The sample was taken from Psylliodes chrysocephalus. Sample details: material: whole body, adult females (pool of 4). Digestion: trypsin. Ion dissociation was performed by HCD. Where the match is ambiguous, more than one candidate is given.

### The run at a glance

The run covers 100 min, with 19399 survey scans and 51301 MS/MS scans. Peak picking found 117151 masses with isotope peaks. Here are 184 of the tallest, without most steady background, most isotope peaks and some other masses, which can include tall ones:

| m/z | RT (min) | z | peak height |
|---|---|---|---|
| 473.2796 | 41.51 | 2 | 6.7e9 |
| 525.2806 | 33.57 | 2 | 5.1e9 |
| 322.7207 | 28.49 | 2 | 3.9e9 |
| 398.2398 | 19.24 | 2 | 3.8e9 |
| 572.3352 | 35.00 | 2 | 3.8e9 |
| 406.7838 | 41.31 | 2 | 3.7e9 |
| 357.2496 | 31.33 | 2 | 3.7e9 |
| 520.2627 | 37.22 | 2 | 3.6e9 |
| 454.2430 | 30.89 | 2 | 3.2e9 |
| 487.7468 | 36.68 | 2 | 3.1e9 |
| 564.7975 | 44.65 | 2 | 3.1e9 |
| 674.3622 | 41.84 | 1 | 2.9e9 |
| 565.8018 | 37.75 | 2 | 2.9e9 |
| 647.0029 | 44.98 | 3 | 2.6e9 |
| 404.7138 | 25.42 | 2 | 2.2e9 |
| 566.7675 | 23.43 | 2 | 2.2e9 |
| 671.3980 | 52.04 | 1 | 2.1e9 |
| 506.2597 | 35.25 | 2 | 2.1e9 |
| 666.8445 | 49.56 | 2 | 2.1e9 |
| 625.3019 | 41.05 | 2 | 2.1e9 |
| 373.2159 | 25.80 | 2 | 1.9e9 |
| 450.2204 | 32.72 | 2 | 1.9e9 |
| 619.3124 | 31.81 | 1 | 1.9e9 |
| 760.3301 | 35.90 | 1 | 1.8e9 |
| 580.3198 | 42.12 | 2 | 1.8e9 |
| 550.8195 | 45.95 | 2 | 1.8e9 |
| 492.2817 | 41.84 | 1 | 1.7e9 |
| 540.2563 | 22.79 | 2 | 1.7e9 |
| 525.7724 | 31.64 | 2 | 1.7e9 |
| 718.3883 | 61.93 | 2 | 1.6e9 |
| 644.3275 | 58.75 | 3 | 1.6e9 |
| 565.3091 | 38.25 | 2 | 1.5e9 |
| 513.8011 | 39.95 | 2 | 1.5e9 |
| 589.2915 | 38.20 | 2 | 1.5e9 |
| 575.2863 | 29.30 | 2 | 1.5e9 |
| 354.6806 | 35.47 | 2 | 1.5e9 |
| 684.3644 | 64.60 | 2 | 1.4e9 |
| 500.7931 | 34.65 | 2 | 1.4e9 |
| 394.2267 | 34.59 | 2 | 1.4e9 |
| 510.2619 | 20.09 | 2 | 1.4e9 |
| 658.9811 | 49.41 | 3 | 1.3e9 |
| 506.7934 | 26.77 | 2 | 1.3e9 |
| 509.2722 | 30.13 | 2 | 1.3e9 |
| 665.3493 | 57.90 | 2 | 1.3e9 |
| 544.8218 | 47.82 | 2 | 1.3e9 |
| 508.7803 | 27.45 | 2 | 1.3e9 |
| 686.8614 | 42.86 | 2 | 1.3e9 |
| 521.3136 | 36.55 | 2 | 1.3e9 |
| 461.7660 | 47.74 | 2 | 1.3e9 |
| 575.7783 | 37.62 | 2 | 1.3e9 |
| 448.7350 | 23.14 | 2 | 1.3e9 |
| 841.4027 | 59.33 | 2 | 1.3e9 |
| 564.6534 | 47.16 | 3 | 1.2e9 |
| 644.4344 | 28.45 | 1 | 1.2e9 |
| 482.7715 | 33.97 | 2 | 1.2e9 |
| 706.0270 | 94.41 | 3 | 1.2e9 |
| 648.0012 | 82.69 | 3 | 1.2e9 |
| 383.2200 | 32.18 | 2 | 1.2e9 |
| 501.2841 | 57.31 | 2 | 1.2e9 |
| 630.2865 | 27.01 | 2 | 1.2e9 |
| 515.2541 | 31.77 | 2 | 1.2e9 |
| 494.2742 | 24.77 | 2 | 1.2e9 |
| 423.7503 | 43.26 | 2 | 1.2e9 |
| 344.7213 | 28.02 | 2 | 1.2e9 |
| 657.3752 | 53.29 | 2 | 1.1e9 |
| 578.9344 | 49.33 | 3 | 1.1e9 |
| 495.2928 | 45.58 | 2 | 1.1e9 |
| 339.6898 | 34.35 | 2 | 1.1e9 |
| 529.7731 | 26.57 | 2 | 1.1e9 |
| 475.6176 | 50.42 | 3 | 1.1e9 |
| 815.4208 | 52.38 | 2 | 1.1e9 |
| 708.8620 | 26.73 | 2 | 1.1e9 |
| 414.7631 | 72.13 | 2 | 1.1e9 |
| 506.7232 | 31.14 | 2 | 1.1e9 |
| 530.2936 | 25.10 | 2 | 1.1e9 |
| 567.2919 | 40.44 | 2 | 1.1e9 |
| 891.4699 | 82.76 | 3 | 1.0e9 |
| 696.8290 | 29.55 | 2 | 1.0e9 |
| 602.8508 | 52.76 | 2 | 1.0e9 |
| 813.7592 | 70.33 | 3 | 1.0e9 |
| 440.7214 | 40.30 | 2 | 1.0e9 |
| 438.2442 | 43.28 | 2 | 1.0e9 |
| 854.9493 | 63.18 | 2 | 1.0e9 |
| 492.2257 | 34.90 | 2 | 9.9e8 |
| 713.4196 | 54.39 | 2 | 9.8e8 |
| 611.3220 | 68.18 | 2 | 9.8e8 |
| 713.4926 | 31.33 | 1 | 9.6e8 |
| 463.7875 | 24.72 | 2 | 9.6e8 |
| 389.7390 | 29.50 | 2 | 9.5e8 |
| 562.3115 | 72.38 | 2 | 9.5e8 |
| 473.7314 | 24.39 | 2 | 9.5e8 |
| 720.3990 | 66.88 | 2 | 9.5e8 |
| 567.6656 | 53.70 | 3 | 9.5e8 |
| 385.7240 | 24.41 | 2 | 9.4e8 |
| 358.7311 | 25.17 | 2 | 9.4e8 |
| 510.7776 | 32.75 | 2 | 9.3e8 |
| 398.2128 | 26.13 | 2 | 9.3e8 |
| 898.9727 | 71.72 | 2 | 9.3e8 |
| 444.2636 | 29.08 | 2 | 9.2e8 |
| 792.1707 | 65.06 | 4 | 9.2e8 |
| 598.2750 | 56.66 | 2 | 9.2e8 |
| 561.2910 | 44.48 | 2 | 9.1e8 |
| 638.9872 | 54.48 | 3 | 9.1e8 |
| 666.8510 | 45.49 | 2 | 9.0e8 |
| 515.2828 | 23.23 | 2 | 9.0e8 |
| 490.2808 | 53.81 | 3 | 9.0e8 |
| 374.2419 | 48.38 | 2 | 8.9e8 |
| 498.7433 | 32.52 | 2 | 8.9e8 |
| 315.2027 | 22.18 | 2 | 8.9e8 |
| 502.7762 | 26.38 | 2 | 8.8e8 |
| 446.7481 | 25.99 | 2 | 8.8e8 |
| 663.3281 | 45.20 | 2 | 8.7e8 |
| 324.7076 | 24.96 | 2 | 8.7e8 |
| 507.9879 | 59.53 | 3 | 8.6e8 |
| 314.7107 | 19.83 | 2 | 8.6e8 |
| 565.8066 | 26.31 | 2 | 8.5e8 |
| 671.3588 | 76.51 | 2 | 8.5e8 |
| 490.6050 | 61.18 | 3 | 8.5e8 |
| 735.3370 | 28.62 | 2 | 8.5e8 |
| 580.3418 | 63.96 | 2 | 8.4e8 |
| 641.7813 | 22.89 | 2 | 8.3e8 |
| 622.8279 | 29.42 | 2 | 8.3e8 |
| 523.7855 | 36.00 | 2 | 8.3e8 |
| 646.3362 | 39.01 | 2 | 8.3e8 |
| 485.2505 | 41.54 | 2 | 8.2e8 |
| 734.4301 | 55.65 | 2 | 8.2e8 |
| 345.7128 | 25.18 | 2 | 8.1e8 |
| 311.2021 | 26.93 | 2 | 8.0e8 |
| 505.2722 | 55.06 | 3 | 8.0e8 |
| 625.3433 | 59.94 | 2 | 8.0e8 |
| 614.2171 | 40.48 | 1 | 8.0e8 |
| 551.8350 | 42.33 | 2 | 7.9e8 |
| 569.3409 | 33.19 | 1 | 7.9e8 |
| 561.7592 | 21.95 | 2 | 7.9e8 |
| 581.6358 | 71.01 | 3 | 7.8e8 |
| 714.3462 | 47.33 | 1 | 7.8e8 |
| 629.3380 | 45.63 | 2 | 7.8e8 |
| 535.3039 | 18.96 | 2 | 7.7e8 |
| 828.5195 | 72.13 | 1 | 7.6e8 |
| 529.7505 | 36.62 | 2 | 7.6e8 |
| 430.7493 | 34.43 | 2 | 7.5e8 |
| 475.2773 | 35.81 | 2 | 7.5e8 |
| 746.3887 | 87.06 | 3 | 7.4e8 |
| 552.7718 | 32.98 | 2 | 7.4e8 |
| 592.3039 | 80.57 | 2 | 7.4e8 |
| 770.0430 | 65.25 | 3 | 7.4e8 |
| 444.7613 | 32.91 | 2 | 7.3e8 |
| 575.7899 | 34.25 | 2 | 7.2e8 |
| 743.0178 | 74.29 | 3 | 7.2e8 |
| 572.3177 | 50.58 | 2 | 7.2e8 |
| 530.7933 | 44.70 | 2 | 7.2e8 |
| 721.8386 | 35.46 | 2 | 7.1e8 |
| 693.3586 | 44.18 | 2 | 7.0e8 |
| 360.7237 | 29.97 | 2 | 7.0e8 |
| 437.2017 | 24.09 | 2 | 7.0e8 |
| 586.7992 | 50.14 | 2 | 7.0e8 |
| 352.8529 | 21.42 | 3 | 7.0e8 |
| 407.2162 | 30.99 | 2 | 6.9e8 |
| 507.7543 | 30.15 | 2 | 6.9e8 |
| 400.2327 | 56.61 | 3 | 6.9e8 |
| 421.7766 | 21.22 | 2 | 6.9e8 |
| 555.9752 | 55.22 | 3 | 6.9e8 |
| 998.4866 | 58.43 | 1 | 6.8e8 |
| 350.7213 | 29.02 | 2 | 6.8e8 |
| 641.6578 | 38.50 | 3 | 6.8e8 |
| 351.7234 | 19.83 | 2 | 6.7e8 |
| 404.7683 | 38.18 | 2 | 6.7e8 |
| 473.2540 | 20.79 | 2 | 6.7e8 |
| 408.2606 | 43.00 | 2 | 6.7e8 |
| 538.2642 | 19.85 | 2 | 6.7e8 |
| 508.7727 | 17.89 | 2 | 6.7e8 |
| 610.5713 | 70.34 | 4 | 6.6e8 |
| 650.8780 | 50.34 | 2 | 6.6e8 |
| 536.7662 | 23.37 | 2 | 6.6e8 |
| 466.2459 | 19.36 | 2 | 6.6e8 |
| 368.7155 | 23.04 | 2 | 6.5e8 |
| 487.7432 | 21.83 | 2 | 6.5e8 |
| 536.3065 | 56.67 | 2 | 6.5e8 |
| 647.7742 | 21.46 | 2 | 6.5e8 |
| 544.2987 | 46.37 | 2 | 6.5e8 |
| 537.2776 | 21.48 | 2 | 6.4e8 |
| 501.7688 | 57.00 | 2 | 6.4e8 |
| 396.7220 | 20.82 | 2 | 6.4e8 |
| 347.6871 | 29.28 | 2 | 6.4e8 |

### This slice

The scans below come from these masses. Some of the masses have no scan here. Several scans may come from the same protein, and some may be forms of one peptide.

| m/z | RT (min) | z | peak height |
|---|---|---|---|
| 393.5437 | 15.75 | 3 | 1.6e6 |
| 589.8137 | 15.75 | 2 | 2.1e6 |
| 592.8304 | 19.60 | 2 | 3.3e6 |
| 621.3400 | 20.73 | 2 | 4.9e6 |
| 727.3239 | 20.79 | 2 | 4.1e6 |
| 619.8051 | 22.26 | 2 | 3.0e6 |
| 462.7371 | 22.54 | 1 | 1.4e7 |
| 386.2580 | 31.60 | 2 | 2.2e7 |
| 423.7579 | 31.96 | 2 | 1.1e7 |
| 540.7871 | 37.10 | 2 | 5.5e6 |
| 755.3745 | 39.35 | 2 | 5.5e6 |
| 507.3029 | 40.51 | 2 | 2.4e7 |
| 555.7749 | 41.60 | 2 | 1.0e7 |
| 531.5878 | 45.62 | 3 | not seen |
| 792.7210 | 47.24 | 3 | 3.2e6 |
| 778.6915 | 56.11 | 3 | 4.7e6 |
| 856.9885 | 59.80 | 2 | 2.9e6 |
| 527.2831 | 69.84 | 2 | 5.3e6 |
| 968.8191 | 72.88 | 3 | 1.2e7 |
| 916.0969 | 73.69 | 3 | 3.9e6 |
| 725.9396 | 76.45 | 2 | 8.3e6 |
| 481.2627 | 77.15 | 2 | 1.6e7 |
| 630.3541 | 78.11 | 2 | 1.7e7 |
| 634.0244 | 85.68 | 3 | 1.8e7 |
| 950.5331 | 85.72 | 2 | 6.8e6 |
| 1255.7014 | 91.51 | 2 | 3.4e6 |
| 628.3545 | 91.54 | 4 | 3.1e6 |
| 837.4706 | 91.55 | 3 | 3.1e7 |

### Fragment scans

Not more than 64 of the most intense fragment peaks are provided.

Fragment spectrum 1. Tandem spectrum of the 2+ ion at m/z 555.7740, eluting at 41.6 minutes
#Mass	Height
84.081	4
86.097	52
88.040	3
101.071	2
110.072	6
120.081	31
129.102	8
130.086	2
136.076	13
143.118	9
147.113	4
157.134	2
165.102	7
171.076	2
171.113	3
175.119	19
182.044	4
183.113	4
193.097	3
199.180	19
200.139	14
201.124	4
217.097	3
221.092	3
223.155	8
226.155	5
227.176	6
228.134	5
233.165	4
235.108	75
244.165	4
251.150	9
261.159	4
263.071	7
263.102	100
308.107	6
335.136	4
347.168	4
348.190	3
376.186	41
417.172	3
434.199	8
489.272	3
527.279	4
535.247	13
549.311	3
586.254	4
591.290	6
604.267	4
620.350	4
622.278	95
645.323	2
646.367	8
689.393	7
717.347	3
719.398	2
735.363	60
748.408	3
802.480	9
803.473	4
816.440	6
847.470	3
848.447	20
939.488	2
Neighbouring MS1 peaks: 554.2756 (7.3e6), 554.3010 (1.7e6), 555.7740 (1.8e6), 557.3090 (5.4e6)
Assignment: DFLISTSGDR, confident, 99%
From: Ig-like domain-containing protein (PSYICH_LOCUS13317, A0A9P0D3B4)
Peak annotations:
L/I immonium	86.097
a1	88.040
F immonium	120.081
y1	175.119
int(IS-H2O)	183.113
int(LI-CO)	199.180
int(IS)	201.124
int(LI)	227.176
int(FL-CO)	233.165
a2	235.108
int(FL)	261.159
b2	263.102
y3	347.168
a3	348.190
b3	376.186
y4-NH3	417.172
y4	434.199
b4	489.272
y5	535.247
y6-H2O	604.267
y6	622.278
y7-H2O	717.347
y7	735.363
y8	848.447

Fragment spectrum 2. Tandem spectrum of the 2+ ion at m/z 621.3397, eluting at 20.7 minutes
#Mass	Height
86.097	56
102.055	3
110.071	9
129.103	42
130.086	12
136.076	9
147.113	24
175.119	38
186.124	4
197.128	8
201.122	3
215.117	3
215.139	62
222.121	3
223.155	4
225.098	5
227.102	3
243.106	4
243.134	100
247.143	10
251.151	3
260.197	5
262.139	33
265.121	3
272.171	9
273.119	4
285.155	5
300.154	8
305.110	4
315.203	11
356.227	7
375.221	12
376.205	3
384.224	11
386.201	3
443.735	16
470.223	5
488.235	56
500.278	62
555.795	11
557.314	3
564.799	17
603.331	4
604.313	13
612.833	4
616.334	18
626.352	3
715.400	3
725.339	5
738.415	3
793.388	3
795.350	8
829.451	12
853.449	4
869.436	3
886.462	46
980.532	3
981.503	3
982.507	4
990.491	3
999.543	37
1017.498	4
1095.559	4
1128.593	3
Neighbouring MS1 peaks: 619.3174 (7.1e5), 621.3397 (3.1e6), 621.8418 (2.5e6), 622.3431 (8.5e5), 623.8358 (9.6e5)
Assignment: LEIGNVKPEDK, confident, 99%
From: Ig-like domain-containing protein (PSYICH_LOCUS13317, A0A9P0D3B4)
Peak annotations:
L/I immonium	86.097
E immonium	102.055
y1-H2O	129.103
y1-NH3	130.086
y1	147.113
a2	215.139
int(PE)	227.102
b2	243.134
y2	262.139
int(IGN)	285.155
y5-NH3++	300.154
int(IGNV)	384.224
y8++	443.735
y4-H2O	470.223
y4	488.235
y9++	500.278
y10-H2O++	555.795
y10++	564.799
precursor-NH3++	612.833
y5	616.334
b6	626.352
y6	715.400
y7	829.451
y8-NH3	869.436
y8	886.462
b9	980.532
y9	999.543
b10	1095.559
y10	1128.593

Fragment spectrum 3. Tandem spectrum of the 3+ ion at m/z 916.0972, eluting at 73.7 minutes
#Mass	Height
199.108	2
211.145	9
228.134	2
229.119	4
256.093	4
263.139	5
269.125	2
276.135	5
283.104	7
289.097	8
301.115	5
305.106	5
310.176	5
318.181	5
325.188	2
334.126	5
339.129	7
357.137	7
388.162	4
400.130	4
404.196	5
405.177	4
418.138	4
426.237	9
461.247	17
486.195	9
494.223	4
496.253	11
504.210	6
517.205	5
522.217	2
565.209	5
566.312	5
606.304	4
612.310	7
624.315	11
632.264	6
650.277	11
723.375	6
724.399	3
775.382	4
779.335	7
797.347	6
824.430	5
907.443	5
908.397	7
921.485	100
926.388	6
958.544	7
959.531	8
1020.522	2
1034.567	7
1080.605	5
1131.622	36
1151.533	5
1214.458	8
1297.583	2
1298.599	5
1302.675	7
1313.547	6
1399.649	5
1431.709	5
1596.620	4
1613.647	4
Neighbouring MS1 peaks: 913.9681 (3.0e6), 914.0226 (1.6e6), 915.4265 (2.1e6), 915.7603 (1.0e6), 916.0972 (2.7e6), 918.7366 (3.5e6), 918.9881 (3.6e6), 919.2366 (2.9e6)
Assignment: EGSTFQFEC[+57.0215]QVEGNPLPTVQWYK at M+2, confident, 99%
From: Ig-like domain-containing protein (PSYICH_LOCUS13317, A0A9P0D3B4)
Peak annotations:
int(PT)	199.108
int(PL)	211.145
int(QV)	228.134
int(VE)	229.119
b3-H2O	256.093
int(GNP)	269.125
int(FQ)	276.135
int(EGN-H2O)	283.104
int(C[+57.0215]Q)	289.097
int(EGN)	301.115
y2	310.176
int(NPL)	325.188
b4-H2O	357.137
int(C[+57.0215]QV)	388.162
int(EC[+57.0215]Q-H2O)	400.130
int(QFE)	405.177
int(EC[+57.0215]Q)	418.138
int(PTVQ)	426.237
y7++	461.247
a5	494.223
y3	496.253
b5-H2O	504.210
int(EC[+57.0215]QV)	517.205
b5	522.217
int(QFEC[+57.0215])	565.209
y9++	566.312
y4-H2O	606.304
int(PTVQW)	612.310
y4	624.315
b6-H2O	632.264
b6	650.277
y5	723.375
int(PTVQWY)	775.382
b7-H2O	779.335
b7	797.347
y6	824.430
y7	921.485
b8	926.388
y8	1034.567
y9	1131.622
b10	1214.458
y11	1302.675
b11	1313.547
y12	1431.709
b14-NH3	1596.620
b14	1613.647

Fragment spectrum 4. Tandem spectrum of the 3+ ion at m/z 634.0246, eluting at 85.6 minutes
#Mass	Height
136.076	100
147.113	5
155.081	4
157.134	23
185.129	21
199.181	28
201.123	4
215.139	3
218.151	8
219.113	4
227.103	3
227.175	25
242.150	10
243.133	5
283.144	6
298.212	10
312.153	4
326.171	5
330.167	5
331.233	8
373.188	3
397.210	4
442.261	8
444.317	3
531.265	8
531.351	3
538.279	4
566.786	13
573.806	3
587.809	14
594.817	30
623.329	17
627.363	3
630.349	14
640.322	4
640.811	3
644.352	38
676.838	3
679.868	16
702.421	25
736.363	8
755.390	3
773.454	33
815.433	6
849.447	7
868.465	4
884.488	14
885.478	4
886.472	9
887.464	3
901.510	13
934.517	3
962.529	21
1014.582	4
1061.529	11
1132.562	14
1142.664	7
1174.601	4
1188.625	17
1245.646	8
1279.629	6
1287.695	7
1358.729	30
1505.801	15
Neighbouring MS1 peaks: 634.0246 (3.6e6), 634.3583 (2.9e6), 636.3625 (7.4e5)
Assignment: ALLESLMGALQAGNSLLAK, confident, 99%
From: Ig-like domain-containing protein (PSYICH_LOCUS13317, A0A9P0D3B4)
Peak annotations:
y1	147.113
a2	157.134
b2	185.129
y2-NH3	201.123
y2	218.151
int(GAL)	242.150
b3	298.212
int(LES-H2O)	312.153
int(LES)	330.167
y3	331.233
int(LMGA)	373.188
y4	444.317
y5	531.351
b6	627.363
y7	702.421
y8	773.454
b8	815.433
b9-H2O	868.465
y9-NH3	884.488
b9	886.472
y9	901.510
y10	1014.582
y12	1142.664

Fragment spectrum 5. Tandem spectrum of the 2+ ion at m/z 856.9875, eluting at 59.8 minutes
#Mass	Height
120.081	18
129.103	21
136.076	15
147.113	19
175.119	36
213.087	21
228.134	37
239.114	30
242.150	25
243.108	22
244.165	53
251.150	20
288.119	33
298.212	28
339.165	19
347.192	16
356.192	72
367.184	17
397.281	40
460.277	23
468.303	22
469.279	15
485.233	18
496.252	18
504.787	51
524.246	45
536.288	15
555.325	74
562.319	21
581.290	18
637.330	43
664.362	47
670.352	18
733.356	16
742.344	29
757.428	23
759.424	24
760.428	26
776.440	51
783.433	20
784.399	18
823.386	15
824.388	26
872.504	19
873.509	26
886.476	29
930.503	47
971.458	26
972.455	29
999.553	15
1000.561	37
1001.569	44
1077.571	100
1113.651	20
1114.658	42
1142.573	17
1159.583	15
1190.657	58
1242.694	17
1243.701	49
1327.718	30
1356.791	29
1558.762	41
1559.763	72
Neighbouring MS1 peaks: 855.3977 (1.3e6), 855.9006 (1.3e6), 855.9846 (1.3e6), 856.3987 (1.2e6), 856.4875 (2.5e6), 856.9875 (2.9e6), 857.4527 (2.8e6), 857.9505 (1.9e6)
Assignment: LNQLEIQLTATELPK at M+2, confident, 99%
From: Ig-like domain-containing protein (PSYICH_LOCUS13317, A0A9P0D3B4)
Peak annotations:
y1-H2O	129.103
y1	147.113
b2	228.134
y2	244.165
b3-NH3	339.165
b3	356.192
b4	469.279
b5-NH3	581.290
y7	759.424
y7 M+1	760.428
y8	872.504
y8 M+1	873.509
y9	1000.561
y9 M+1	1001.569
y10	1113.651
y10 M+1	1114.658
y11	1242.694
y11 M+1	1243.701

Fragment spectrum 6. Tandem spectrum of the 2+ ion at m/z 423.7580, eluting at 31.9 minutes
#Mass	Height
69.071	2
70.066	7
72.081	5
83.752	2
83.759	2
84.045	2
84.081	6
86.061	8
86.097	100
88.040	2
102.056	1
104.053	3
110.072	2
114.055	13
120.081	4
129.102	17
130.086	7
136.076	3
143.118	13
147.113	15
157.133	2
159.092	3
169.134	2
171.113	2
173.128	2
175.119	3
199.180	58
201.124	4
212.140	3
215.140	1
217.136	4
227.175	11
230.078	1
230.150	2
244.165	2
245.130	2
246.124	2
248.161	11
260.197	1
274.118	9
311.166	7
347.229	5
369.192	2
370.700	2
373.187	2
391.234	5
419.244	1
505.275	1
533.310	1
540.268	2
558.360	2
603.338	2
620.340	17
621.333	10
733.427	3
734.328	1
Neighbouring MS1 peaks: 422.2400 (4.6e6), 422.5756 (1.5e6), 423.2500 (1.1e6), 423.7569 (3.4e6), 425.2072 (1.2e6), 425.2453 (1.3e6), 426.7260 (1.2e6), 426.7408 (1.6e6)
Assignment: IISWVTK, confident, 99%
From: Ig-like domain-containing protein (PSYICH_LOCUS13317, A0A9P0D3B4)
Peak annotations:
V immonium	72.081
K-NH3 immonium	84.081
L/I immonium	86.097
y1-H2O	129.102
y1-NH3	130.086
y1	147.113
W immonium	159.092
int(IS-CO)	173.128
a2	199.180
int(IS)	201.124
b2	227.175
y2-H2O	230.150
int(SW-CO)	246.124
y2	248.161
int(SW)	274.118
y3	347.229
int(SWV)	373.187
y4	533.310
y5	620.340
y6	733.427

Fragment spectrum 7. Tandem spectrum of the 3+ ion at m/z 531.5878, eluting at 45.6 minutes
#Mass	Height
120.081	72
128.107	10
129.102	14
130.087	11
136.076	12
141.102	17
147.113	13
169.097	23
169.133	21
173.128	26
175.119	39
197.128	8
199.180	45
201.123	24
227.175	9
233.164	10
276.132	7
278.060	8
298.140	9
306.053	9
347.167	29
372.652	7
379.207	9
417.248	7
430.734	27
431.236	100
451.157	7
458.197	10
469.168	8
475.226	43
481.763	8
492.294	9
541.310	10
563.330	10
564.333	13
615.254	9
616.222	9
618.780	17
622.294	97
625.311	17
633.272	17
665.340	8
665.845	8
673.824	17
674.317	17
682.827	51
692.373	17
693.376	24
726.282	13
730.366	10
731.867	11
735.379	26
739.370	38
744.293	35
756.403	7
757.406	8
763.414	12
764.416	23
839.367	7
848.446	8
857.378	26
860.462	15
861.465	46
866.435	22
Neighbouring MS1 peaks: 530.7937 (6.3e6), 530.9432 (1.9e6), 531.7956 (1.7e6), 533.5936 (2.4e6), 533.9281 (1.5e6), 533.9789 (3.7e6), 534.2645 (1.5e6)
Assignment: ESHDFQLLFQGDR at M+1, confident, 99%
From: Ig-like domain-containing protein (PSYICH_LOCUS13317, A0A9P0D3B4)
Peak annotations:
F immonium	120.081
y1	175.119
y3	347.167
b6++	372.652
b4-H2O	451.157
y4-NH3	458.197
b4	469.168
y4	475.226
y5	622.294
b6-H2O	726.282
y6	735.379
b6	744.293
b7-H2O	839.367
b7	857.378

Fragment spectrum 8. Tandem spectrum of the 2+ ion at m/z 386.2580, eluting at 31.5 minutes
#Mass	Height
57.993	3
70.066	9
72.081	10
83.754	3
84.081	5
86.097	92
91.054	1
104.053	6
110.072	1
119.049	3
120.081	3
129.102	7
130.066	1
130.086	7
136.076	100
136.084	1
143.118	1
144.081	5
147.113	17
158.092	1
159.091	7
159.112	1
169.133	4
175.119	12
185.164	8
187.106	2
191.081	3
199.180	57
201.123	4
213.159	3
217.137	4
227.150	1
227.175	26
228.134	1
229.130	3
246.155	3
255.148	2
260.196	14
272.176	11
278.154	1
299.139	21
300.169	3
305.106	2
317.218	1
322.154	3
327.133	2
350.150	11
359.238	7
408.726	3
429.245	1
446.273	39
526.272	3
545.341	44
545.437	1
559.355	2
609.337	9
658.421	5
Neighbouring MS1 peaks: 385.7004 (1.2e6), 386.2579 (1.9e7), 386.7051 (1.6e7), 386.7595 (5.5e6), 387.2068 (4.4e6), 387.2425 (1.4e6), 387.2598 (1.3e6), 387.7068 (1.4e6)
Assignment: LLVSIAR, confident, 99%
From: Ig-like domain-containing protein (PSYICH_LOCUS13317, A0A9P0D3B4)
Peak annotations:
V immonium	72.081
L/I immonium	86.097
y1-NH3	158.092
int(VS-CO)	159.112
y1	175.119
int(LV-CO)	185.164
int(VS)	187.106
a2	199.180
int(SI)	201.123
int(LV)	213.159
b2	227.175
y2-NH3	229.130
y2	246.155
y3	359.238
y4-NH3	429.245
y4	446.273
y5	545.341
y6	658.421

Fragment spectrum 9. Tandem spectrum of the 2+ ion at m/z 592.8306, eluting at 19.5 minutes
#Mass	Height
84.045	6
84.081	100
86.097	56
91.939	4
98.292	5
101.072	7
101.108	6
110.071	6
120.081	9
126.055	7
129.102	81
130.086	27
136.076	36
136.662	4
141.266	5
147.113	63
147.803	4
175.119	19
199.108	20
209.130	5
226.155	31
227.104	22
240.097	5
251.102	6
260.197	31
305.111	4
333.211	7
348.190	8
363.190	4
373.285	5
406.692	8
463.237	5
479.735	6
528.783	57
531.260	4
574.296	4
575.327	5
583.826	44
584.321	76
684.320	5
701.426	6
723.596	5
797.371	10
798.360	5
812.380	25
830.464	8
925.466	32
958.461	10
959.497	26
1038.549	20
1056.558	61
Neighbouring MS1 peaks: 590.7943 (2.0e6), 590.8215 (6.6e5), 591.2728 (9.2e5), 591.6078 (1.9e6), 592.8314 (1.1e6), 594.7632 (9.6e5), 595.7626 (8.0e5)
Assignment: KPEEAEQLLK, confident, 99%
From: Ig-like domain-containing protein (PSYICH_LOCUS13317, A0A9P0D3B4)
Peak annotations:
E-H2O immonium	84.045
K-NH3 immonium	84.081
L/I immonium	86.097
Q immonium	101.072
a1	101.108
y1-H2O	129.102
y1-NH3	130.086
y1	147.113
int(PE-CO)	199.108
b2-NH3	209.130
b2	226.155
int(PE)	227.104
y2	260.197
y3	373.285
b7++	406.692
b8++	463.237
y9++	528.783
precursor-H2O++	583.826
precursor-NH3++	584.321
b6	684.320
y6	701.426
b7	812.380
y7	830.464
b8	925.466
y8	959.497
b9	1038.549
y9	1056.558

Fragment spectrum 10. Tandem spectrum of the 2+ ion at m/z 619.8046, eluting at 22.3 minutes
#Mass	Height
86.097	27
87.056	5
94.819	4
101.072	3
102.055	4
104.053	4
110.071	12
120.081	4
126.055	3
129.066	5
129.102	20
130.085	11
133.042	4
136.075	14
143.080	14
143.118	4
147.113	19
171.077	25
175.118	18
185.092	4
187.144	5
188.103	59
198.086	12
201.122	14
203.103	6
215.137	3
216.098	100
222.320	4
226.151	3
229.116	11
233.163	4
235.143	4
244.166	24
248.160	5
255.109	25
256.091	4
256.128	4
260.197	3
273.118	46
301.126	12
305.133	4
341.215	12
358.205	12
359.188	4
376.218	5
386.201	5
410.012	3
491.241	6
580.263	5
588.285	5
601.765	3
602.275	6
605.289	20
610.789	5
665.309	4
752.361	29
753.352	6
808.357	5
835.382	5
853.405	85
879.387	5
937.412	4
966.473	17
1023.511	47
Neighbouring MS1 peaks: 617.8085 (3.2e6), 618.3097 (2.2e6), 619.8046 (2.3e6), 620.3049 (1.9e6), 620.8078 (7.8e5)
Assignment: NTGITFNDQTK, confident, 99%
From: Ig-like domain-containing protein (PSYICH_LOCUS13317, A0A9P0D3B4)
Peak annotations:
L/I immonium	86.097
a1	87.056
Q immonium	101.072
F immonium	120.081
y1-H2O	129.102
y1-NH3	130.085
y1	147.113
int(IT-CO)	187.144
a2	188.103
b2-H2O	198.086
int(IT)	215.137
b2	216.098
y2	248.160
b3-H2O	255.109
b3-NH3	256.091
b3	273.118
y3-H2O	358.205
y3-NH3	359.188
y3	376.218
b4	386.201
y4	491.241
y5	605.289
precursor-H2O++	610.789
y6	752.361
y7-H2O	835.382
y7	853.405
y9	1023.511

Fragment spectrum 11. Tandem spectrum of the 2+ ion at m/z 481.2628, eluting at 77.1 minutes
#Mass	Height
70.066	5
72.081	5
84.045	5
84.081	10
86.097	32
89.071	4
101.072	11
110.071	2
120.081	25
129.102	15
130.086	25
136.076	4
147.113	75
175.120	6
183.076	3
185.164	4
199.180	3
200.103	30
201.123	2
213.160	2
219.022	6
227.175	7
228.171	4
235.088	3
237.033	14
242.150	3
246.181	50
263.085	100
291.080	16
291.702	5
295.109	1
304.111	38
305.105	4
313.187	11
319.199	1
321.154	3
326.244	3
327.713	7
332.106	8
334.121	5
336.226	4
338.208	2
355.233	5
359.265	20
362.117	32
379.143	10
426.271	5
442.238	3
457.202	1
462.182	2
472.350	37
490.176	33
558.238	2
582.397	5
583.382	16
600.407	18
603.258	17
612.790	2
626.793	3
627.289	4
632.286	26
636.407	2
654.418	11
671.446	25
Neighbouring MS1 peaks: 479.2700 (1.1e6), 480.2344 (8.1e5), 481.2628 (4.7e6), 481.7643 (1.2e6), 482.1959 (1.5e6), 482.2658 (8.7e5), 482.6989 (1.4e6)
Assignment: C[+39.9949]FAQLIVK, likely, 75%
From: Ig-like domain-containing protein (PSYICH_LOCUS13317, A0A9P0D3B4), if the peptide is right
Peak annotations:
V immonium	72.081
Q-NH3 immonium	84.045
K-NH3 immonium	84.081
L/I immonium	86.097
Q immonium	101.072
F immonium	120.081
y1-H2O	129.102
y1-NH3	130.086
y1	147.113
int(IV-CO)	185.164
int(LI-CO)	199.180
int(AQ)	200.103
int(IV)	213.160
int(LI)	227.175
y2-H2O	228.171
int(QL)	242.150
y2	246.181
a2	263.085
b2	291.080
int(AQL)	313.187
int(LIV)	326.244
y6-NH3++	327.713
a3	334.121
y6++	336.226
int(QLI)	355.233
y3	359.265
b3	362.117
int(AQLI)	426.271
a4	462.182
y4	472.350
b4	490.176
y5-NH3	583.382
y5	600.407
b5	603.258
y6-NH3	654.418
y6	671.446

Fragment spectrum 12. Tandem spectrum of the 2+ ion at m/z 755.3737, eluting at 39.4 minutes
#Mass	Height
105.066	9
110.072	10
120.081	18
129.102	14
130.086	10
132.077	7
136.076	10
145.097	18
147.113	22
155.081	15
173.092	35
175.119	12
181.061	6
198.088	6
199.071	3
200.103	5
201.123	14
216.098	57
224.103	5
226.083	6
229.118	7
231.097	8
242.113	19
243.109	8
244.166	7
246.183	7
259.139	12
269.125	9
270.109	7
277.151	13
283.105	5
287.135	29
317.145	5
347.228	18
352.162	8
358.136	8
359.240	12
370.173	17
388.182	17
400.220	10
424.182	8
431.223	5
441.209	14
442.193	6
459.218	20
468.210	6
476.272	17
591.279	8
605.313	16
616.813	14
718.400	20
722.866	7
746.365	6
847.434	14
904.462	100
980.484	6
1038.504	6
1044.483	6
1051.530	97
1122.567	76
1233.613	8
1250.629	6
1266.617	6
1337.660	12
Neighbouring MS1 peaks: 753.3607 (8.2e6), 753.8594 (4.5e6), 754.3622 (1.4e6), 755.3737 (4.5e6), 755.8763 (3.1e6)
Assignment: ATSQAFGELEETVK, confident, 99%
From: Ig-like domain-containing protein (PSYICH_LOCUS13317, A0A9P0D3B4)
Peak annotations:
F immonium	120.081
y1-H2O	129.102
y1-NH3	130.086
a2	145.097
y1	147.113
b2-H2O	155.081
b2	173.092
int(SQ-H2O)	198.088
int(QA)	200.103
int(TV)	201.123
int(SQ)	216.098
int(ET)	231.097
b3-H2O	242.113
y2	246.183
int(SQA-H2O)	269.125
int(SQA)	287.135
int(TSQ)	317.145
y3	347.228
b4-H2O	370.173
b4	388.182
a5	431.223
b5-H2O	441.209
b5-NH3	442.193
b5	459.218
y4	476.272
y5	605.313
y11-H2O++	616.813
y6	718.400
precursor-H2O++	746.365
y7	847.434
y8	904.462
y9	1051.530
y10	1122.567
y11-NH3	1233.613
y11	1250.629
y12	1337.660

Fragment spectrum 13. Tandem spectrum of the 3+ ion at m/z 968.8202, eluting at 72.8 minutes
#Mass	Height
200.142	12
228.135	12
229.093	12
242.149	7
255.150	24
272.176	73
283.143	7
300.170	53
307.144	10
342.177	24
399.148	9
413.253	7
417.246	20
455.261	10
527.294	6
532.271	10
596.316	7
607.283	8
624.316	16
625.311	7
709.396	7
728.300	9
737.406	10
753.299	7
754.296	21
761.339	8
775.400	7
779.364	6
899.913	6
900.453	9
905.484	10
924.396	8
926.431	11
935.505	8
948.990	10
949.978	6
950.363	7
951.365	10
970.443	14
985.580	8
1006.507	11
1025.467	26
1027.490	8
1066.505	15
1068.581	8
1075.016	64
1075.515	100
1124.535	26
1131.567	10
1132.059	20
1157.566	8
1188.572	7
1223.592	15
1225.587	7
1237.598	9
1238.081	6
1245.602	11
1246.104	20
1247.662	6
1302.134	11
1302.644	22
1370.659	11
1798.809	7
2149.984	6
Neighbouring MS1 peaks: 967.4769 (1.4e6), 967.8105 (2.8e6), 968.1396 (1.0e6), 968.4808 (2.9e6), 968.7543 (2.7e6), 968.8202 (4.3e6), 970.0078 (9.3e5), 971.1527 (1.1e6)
Assignment: WLLNNLPITDTNHFVVTYNDDGNVK at M+2, probable, 95%
From: Ig-like domain-containing protein (PSYICH_LOCUS13317, A0A9P0D3B4)
Peak annotations:
int(LN)	228.135
int(NN)	229.093
a2	272.176
b2	300.170
int(LNN)	342.177
b3	413.253
y4	417.246
int(LLNN)	455.261
b4	527.294
y5	532.271
b5-NH3	624.316
b6-NH3	737.406
y7	761.339
y8	924.396
y9	1025.467
y19-NH3++	1066.505
y19++	1075.016
y19++ M+1	1075.515
y10	1124.535
y20++	1131.567
y20++ M+1	1132.059
y21++	1188.572
y11	1223.592
y22++	1245.602
y22++ M+1	1246.104
y23++	1302.134
y23++ M+1	1302.644
y12	1370.659

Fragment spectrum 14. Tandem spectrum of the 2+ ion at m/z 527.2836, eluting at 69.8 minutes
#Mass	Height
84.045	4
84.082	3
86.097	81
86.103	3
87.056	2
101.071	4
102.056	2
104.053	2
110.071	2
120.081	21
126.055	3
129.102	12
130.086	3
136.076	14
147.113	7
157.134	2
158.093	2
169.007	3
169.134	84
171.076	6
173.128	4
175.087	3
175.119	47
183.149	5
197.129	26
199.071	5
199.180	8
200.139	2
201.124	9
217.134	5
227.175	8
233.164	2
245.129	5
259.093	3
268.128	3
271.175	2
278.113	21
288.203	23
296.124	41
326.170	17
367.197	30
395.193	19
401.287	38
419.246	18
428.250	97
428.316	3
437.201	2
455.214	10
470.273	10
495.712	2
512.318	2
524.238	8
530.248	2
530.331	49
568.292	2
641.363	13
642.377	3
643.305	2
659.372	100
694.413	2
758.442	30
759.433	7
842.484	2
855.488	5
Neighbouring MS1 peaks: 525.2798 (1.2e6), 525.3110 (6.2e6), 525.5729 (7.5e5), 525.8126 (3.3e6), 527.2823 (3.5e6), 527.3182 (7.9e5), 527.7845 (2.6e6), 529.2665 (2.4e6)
Assignment: [-17.0265]-QSPVEELLR, confident, 99%
From: Ig-like domain-containing protein (PSYICH_LOCUS13317, A0A9P0D3B4)
Peak annotations:
a1	84.045
L/I immonium	86.097
Q immonium	101.071
E immonium	102.056
y1-NH3	158.093
int(PV-CO)	169.134
a2	171.076
y1	175.119
int(PV)	197.129
b2	199.071
int(LL-CO)	199.180
int(LL)	227.175
int(EE)	259.093
a3	268.128
y2-NH3	271.175
b3-H2O	278.113
y2	288.203
b3	296.124
int(PVE)	326.170
a4	367.197
b4	395.193
y3	401.287
y7-H2O++	419.246
y7++	428.250
int(PVEE)	455.214
y4-H2O	512.318
b5	524.238
y4	530.331
y5-H2O	641.363
y5	659.372
y6	758.442
y7	855.488

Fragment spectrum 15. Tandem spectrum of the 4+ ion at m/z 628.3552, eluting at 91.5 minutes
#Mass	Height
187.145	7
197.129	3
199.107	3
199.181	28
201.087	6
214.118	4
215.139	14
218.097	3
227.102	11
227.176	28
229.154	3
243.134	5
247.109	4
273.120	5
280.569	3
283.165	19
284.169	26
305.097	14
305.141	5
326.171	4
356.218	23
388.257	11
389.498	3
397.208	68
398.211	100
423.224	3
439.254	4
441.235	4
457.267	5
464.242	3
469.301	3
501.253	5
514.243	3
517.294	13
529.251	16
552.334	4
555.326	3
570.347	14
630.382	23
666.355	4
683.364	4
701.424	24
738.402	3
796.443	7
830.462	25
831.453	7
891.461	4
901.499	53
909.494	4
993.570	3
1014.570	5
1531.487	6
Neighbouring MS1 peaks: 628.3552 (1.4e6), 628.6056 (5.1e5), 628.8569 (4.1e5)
Assignment: ILEITPELTTLGNTLAEALELQK, confident, 99%
From: Ig-like domain-containing protein (PSYICH_LOCUS13317, A0A9P0D3B4)
Peak annotations:
int(IT-CO)	187.145
int(IT-H2O)	197.129
int(TP)	199.107
a2	199.181
int(AE)	201.087
int(IT)	215.139
int(PE)	227.102
b2	227.176
int(LE)	243.134
int(GNT)	273.120
b3	356.218
y3	388.257
int(EITP)	441.235
int(LEIT)	457.267
b4	469.301
y4	517.294
b5-H2O	552.334
b5	570.347
y5	630.382
y6	701.424
b7	796.443
y7	830.462
y8	901.499
y9	1014.570

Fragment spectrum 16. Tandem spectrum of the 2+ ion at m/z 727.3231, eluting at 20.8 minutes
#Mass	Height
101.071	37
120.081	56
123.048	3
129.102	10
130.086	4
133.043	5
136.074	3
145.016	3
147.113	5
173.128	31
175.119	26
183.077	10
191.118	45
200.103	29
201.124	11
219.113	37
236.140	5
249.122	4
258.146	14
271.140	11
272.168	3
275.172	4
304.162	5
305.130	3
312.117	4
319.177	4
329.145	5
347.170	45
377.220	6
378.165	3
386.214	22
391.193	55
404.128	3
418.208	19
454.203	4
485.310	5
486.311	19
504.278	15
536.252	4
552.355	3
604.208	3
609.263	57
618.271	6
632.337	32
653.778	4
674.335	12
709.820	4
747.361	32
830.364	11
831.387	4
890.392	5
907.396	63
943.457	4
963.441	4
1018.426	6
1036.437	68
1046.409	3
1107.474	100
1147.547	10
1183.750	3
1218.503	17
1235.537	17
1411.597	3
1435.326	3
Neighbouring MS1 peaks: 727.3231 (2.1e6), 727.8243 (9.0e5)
Assignment: FAQAEC[+57.0215]DQISER, confident, 99%
From: Ig-like domain-containing protein (PSYICH_LOCUS13317, A0A9P0D3B4)
Peak annotations:
Q immonium	101.071
F immonium	120.081
C(cam) immonium	133.043
int(IS-CO)	173.128
y1	175.119
a2	191.118
int(AQ)	200.103
int(IS)	201.124
b2	219.113
int(AQA)	271.140
y2	304.162
a3	319.177
int(QAE)	329.145
b3	347.170
y3	391.193
b4	418.208
y7++	454.203
y4	504.278
y10-H2O++	609.263
y10++	618.271
y5	632.337
y6	747.361
y7	907.396
y8-H2O	1018.426
y8	1036.437
y9	1107.474
y10-NH3	1218.503
y10	1235.537

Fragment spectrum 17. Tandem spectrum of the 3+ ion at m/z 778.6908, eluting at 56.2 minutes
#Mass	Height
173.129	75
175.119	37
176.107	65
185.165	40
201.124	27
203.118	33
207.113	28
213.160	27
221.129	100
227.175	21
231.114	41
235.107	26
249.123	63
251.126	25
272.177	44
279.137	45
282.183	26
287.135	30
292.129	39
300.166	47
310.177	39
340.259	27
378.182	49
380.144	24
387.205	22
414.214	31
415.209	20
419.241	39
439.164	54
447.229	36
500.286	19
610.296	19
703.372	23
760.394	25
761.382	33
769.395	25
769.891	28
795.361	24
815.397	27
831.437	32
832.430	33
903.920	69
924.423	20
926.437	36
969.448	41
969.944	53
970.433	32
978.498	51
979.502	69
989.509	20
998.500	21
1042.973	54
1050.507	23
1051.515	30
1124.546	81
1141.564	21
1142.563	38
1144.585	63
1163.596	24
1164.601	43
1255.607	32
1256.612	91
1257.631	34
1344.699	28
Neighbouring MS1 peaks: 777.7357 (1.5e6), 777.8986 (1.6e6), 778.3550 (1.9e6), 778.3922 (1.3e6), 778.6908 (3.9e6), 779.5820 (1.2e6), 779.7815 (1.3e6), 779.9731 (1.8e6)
Assignment: FTFMC[+57.0215]QVTGHPTPTMTWYK at M+1, probable, 90%
From: Ig-like domain-containing protein (PSYICH_LOCUS13317, A0A9P0D3B4)
Peak annotations:
a2	221.129
b2-H2O	231.114
b2	249.123
y2	310.177
b3-H2O	378.182
y14-NH3++	815.397
y15++	903.920
y7	926.437
y16++	969.448
y16++ M+1	969.944
y17++	1042.973
y9	1124.546

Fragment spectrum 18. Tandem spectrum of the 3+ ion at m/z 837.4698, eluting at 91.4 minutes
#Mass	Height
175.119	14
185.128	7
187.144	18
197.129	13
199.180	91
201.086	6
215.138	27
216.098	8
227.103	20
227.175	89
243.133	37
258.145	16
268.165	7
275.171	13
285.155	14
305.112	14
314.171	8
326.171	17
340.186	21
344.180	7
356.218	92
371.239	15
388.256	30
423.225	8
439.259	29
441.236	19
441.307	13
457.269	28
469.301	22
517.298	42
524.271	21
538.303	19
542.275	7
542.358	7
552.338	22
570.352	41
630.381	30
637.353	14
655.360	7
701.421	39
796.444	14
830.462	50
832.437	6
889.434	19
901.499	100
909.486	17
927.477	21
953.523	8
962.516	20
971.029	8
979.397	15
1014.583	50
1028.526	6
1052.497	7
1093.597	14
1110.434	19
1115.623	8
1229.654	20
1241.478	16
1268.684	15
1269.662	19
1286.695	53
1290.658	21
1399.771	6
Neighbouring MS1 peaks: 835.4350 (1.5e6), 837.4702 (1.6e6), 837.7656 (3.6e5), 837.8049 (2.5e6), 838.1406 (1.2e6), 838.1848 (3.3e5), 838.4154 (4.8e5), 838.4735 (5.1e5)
Same neutral mass as scan 15, at another charge and at about the same time. Shared peaks include scan 15's b7, y3, y4, y5, y6, y7, y8 and y9.
Assignment: ILEITPELTTLGNTLAEALELQK, confident, 99%
From: Ig-like domain-containing protein (PSYICH_LOCUS13317, A0A9P0D3B4)
Peak annotations:
int(LA)	185.128
int(IT-CO)	187.144
int(IT-H2O)	197.129
a2	199.180
int(AE)	201.086
int(IT)	215.138
int(NT)	216.098
int(PE)	227.103
b2	227.175
int(LE)	243.133
y2-NH3	258.145
y2	275.171
int(LGN)	285.155
int(LAE)	314.171
int(EIT-H2O)	326.171
int(PEL)	340.186
int(EIT)	344.180
b3	356.218
y3	388.256
int(EITP)	441.236
a4	441.307
int(LEIT)	457.269
b4	469.301
y4	517.298
a5	542.358
b5-H2O	552.338
b5	570.352
y5	630.381
y6	701.421
b7	796.444
y7	830.462
y8	901.499
y18-NH3++	962.516
y18++	971.029
y9	1014.583
y10	1115.623
y12-H2O	1268.684
y12-NH3	1269.662
y12	1286.695
y13	1399.771

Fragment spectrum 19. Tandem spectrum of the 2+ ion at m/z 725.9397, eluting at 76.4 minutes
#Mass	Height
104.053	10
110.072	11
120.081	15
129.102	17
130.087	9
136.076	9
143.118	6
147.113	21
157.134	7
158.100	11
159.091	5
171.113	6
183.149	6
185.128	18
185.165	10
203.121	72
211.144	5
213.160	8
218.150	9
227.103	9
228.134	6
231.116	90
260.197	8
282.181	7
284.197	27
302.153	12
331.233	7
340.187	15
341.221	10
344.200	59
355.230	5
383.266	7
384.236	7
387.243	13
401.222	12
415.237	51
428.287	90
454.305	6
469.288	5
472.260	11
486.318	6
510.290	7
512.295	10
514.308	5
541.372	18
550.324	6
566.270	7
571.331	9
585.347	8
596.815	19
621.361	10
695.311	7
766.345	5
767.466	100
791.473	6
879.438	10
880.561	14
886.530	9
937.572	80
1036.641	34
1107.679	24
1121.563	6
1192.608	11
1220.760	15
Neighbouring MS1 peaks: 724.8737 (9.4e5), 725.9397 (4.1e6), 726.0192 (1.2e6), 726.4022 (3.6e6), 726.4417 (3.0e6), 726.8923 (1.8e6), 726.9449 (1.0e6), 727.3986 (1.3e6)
Assignment: MVLAVGLPELPLAK, confident, 99%
From: Ig-like domain-containing protein (PSYICH_LOCUS13317, A0A9P0D3B4)
Peak annotations:
M immonium	104.053
y1-H2O	129.102
y1-NH3	130.087
int(AV-CO)	143.118
y1	147.113
int(LA-CO)	157.134
int(AV)	171.113
int(LP-CO)	183.149
int(LA)	185.128
int(VL-CO)	185.165
a2	203.121
int(LP)	211.144
int(VL)	213.160
y2	218.150
int(PE)	227.103
int(AVG)	228.134
b2	231.116
int(PLA)	282.181
int(VLA)	284.197
y3	331.233
int(LPE)	340.187
int(LAVG)	341.221
b3	344.200
int(VLAV)	383.266
y7++	384.236
a4	387.243
b4	415.237
y4	428.287
y9++	469.288
b5	514.308
y5	541.372
int(PELPL)	550.324
b6	571.331
int(PELPLA)	621.361
y7	767.466
y9	937.572
y10	1036.641
y11	1107.679
y12	1220.760

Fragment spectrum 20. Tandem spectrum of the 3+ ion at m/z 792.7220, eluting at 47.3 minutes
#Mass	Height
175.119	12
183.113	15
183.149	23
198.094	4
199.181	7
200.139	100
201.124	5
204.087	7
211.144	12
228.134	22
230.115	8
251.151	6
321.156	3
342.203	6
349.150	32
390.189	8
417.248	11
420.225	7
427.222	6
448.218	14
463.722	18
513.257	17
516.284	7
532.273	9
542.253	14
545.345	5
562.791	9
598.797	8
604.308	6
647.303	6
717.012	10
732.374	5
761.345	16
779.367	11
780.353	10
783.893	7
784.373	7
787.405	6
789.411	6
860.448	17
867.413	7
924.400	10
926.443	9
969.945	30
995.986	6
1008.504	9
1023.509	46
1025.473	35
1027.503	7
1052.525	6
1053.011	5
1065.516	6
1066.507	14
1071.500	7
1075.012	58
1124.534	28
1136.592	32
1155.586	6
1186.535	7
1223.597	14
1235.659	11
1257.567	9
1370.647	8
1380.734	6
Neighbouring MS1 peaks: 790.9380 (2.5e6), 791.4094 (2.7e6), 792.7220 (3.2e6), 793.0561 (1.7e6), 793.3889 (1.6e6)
Assignment: NLPITDTNHFVVTYNDDGNVK, confident, 99%
From: Ig-like domain-containing protein (PSYICH_LOCUS13317, A0A9P0D3B4)
Peak annotations:
int(VT-H2O)	183.113
int(LP-CO)	183.149
a2	200.139
int(VT)	201.124
int(LP)	211.144
b2	228.134
y4	417.248
int(PITD)	427.222
y5	532.273
y6	647.303
y19+++	717.012
y7	761.345
y8	924.400
y17++	969.945
y9	1025.473
y19-NH3++	1066.507
y19++	1075.012
y10	1124.534
y11	1223.597
y12	1370.647

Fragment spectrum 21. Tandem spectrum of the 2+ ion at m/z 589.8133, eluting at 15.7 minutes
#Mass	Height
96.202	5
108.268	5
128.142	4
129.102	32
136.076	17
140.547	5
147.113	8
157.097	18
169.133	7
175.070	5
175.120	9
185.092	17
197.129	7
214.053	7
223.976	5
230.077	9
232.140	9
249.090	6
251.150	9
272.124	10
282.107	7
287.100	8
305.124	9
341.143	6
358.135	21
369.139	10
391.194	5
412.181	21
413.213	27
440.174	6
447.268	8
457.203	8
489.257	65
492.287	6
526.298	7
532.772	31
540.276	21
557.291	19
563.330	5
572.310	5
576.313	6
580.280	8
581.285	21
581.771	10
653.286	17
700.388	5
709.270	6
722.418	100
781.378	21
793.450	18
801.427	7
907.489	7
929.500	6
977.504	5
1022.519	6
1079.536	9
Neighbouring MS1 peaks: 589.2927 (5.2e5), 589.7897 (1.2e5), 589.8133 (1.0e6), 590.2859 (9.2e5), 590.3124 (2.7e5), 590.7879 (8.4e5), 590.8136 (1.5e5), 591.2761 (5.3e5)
Assignment: VGDNAPVIHEK, confident, 99%
From: Ig-like domain-containing protein (PSYICH_LOCUS13317, A0A9P0D3B4)
Peak annotations:
a2	129.102
y1	147.113
b2	157.097
b3	272.124
int(GDN)	287.100
int(GDNA)	358.135
b4-NH3	369.139
y3	413.213
b5-NH3	440.174
int(PVIH)	447.268
b5	457.203
y4	526.298
y10++	540.276
int(PVIHE)	576.313
y6	722.418
y7	793.450
y8	907.489
y9	1022.519
y10	1079.536

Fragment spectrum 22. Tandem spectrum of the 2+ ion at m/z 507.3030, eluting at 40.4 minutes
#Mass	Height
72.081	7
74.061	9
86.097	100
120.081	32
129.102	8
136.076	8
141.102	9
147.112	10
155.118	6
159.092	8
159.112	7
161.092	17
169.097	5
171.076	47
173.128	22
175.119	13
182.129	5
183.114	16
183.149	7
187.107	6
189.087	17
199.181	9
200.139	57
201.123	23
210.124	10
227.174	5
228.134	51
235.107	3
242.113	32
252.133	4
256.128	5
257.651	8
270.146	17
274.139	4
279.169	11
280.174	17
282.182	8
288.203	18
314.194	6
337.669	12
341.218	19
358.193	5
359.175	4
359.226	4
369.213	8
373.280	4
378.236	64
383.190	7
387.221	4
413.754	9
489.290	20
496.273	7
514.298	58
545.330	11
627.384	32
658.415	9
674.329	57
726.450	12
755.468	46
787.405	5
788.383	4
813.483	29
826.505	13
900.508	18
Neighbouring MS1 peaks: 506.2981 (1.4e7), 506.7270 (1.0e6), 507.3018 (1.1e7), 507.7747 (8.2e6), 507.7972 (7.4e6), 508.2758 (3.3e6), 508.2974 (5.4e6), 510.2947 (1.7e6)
Assignment: LSSVLPEIR, confident, 99%
From: Ig-like domain-containing protein (PSYICH_LOCUS13317, A0A9P0D3B4)
Peak annotations:
V immonium	72.081
L/I immonium	86.097
a2	173.128
y1	175.119
b2-H2O	183.114
b2	201.123
int(SSV-H2O)	256.128
y4++	257.651
b3-H2O	270.146
int(SSV)	274.139
y2	288.203
y5++	314.194
a4	359.226
b4-H2O	369.213
b4	387.221
y4	514.298
y5	627.384
y6	726.450
y7	813.483
y8	900.508
Likely interfering peptide: TSAPLGDLIK (2+, m/z 507.80): y1 147.112, b2 189.087, y3 373.280, y5 545.330, y6 658.415, y7 755.468, y8 826.505

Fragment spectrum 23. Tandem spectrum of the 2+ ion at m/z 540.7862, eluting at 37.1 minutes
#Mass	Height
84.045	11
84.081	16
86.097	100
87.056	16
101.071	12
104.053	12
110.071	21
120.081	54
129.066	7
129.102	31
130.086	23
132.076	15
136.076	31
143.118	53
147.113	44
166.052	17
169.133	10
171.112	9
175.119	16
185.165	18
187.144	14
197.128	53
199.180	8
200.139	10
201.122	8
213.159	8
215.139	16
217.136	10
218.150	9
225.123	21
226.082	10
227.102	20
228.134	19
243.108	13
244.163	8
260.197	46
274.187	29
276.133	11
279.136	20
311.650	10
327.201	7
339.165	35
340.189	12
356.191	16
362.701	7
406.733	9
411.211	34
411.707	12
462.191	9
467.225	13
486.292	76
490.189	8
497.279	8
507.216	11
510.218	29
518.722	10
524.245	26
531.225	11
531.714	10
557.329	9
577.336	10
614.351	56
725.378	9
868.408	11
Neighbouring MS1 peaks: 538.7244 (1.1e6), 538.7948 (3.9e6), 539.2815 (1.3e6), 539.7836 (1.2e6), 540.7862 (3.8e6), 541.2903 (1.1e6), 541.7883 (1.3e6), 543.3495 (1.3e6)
Assignment: [-17.0265]-QLNQGAPEIK, confident, 99%
From: Ig-like domain-containing protein (PSYICH_LOCUS13317, A0A9P0D3B4)
Peak annotations:
a1	84.045
K-NH3 immonium	84.081
L/I immonium	86.097
N immonium	87.056
Q immonium	101.071
int(GA)	129.066
y1-H2O	129.102
y1-NH3	130.086
y1	147.113
a2	197.128
int(LN-CO)	200.139
b2	225.123
int(PE)	227.102
int(LN)	228.134
int(NQ)	243.108
y2	260.197
b3	339.165
int(PEI)	340.189
int(LNQ)	356.191
y7-H2O++	362.701
b4	467.225
y4	486.292
b5-NH3	507.216
b5	524.245
y5	557.329
y6	614.351
y7-NH3	725.378

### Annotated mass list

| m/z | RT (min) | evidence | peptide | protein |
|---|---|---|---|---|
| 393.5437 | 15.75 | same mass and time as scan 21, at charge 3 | VGDNAPVIHEK | Ig-like domain-containing protein (A0A9P0D3B4) |
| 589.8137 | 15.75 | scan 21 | VGDNAPVIHEK | Ig-like domain-containing protein (A0A9P0D3B4) |
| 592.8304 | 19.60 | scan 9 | KPEEAEQLLK | Ig-like domain-containing protein (A0A9P0D3B4) |
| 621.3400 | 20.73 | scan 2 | LEIGNVKPEDK | Ig-like domain-containing protein (A0A9P0D3B4) |
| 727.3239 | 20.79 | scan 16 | FAQAEC[+57.0215]DQISER | Ig-like domain-containing protein (A0A9P0D3B4) |
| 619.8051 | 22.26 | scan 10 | NTGITFNDQTK | Ig-like domain-containing protein (A0A9P0D3B4) |
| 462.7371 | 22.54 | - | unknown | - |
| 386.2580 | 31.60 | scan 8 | LLVSIAR | Ig-like domain-containing protein (A0A9P0D3B4) |
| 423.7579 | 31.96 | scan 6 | IISWVTK | Ig-like domain-containing protein (A0A9P0D3B4) |
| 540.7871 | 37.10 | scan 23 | [-17.0265]-QLNQGAPEIK | Ig-like domain-containing protein (A0A9P0D3B4) |
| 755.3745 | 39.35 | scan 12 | ATSQAFGELEETVK | Ig-like domain-containing protein (A0A9P0D3B4) |
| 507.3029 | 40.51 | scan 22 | LSSVLPEIR | Ig-like domain-containing protein (A0A9P0D3B4) |
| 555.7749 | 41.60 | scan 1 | DFLISTSGDR | Ig-like domain-containing protein (A0A9P0D3B4) |
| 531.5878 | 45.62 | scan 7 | ESHDFQLLFQGDR at M+1 | Ig-like domain-containing protein (A0A9P0D3B4) |
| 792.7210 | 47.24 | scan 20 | NLPITDTNHFVVTYNDDGNVK | Ig-like domain-containing protein (A0A9P0D3B4) |
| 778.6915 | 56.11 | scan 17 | FTFMC[+57.0215]QVTGHPTPTMTWYK at M+1 | Ig-like domain-containing protein (A0A9P0D3B4) |
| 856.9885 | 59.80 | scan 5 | LNQLEIQLTATELPK at M+2 | Ig-like domain-containing protein (A0A9P0D3B4) |
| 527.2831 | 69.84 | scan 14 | [-17.0265]-QSPVEELLR | Ig-like domain-containing protein (A0A9P0D3B4) |
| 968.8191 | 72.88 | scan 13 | WLLNNLPITDTNHFVVTYNDDGNVK at M+2 | Ig-like domain-containing protein (A0A9P0D3B4) |
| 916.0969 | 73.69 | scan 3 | EGSTFQFEC[+57.0215]QVEGNPLPTVQWYK at M+2 | Ig-like domain-containing protein (A0A9P0D3B4) |
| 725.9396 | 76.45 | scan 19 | MVLAVGLPELPLAK | Ig-like domain-containing protein (A0A9P0D3B4) |
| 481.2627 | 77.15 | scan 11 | C[+39.9949]FAQLIVK (uncertain) | Ig-like domain-containing protein (A0A9P0D3B4), if the peptide is right |
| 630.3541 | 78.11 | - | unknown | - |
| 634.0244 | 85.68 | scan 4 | ALLESLMGALQAGNSLLAK | Ig-like domain-containing protein (A0A9P0D3B4) |
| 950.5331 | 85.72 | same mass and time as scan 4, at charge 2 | ALLESLMGALQAGNSLLAK | Ig-like domain-containing protein (A0A9P0D3B4) |
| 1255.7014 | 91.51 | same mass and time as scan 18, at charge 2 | ILEITPELTTLGNTLAEALELQK | Ig-like domain-containing protein (A0A9P0D3B4) |
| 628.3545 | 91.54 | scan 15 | ILEITPELTTLGNTLAEALELQK | Ig-like domain-containing protein (A0A9P0D3B4) |
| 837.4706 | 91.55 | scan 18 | ILEITPELTTLGNTLAEALELQK | Ig-like domain-containing protein (A0A9P0D3B4) |

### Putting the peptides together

- Scans 1, 2, 3, 4, 5, 6, 7, 8, 9, 10, 12, 13, 14, 15, 16, 17, 18, 19, 20, 21, 22 and 23: 21 peptides of Ig-like domain-containing protein (PSYICH_LOCUS13317, A0A9P0D3B4). These scans cover residues 70-83, 184-206, 219-227, 317-335, 512-526, 760-770, 831-837, 864-872, 980-991, 1073-1086, 1161-1167, 1174-1183, 1487-1505, 1584-1606, 1822-1834, 1926-1961, 2045-2054, 2167-2176 and 2187-2197 of its 3913 residues. Scan 11 may belong here too.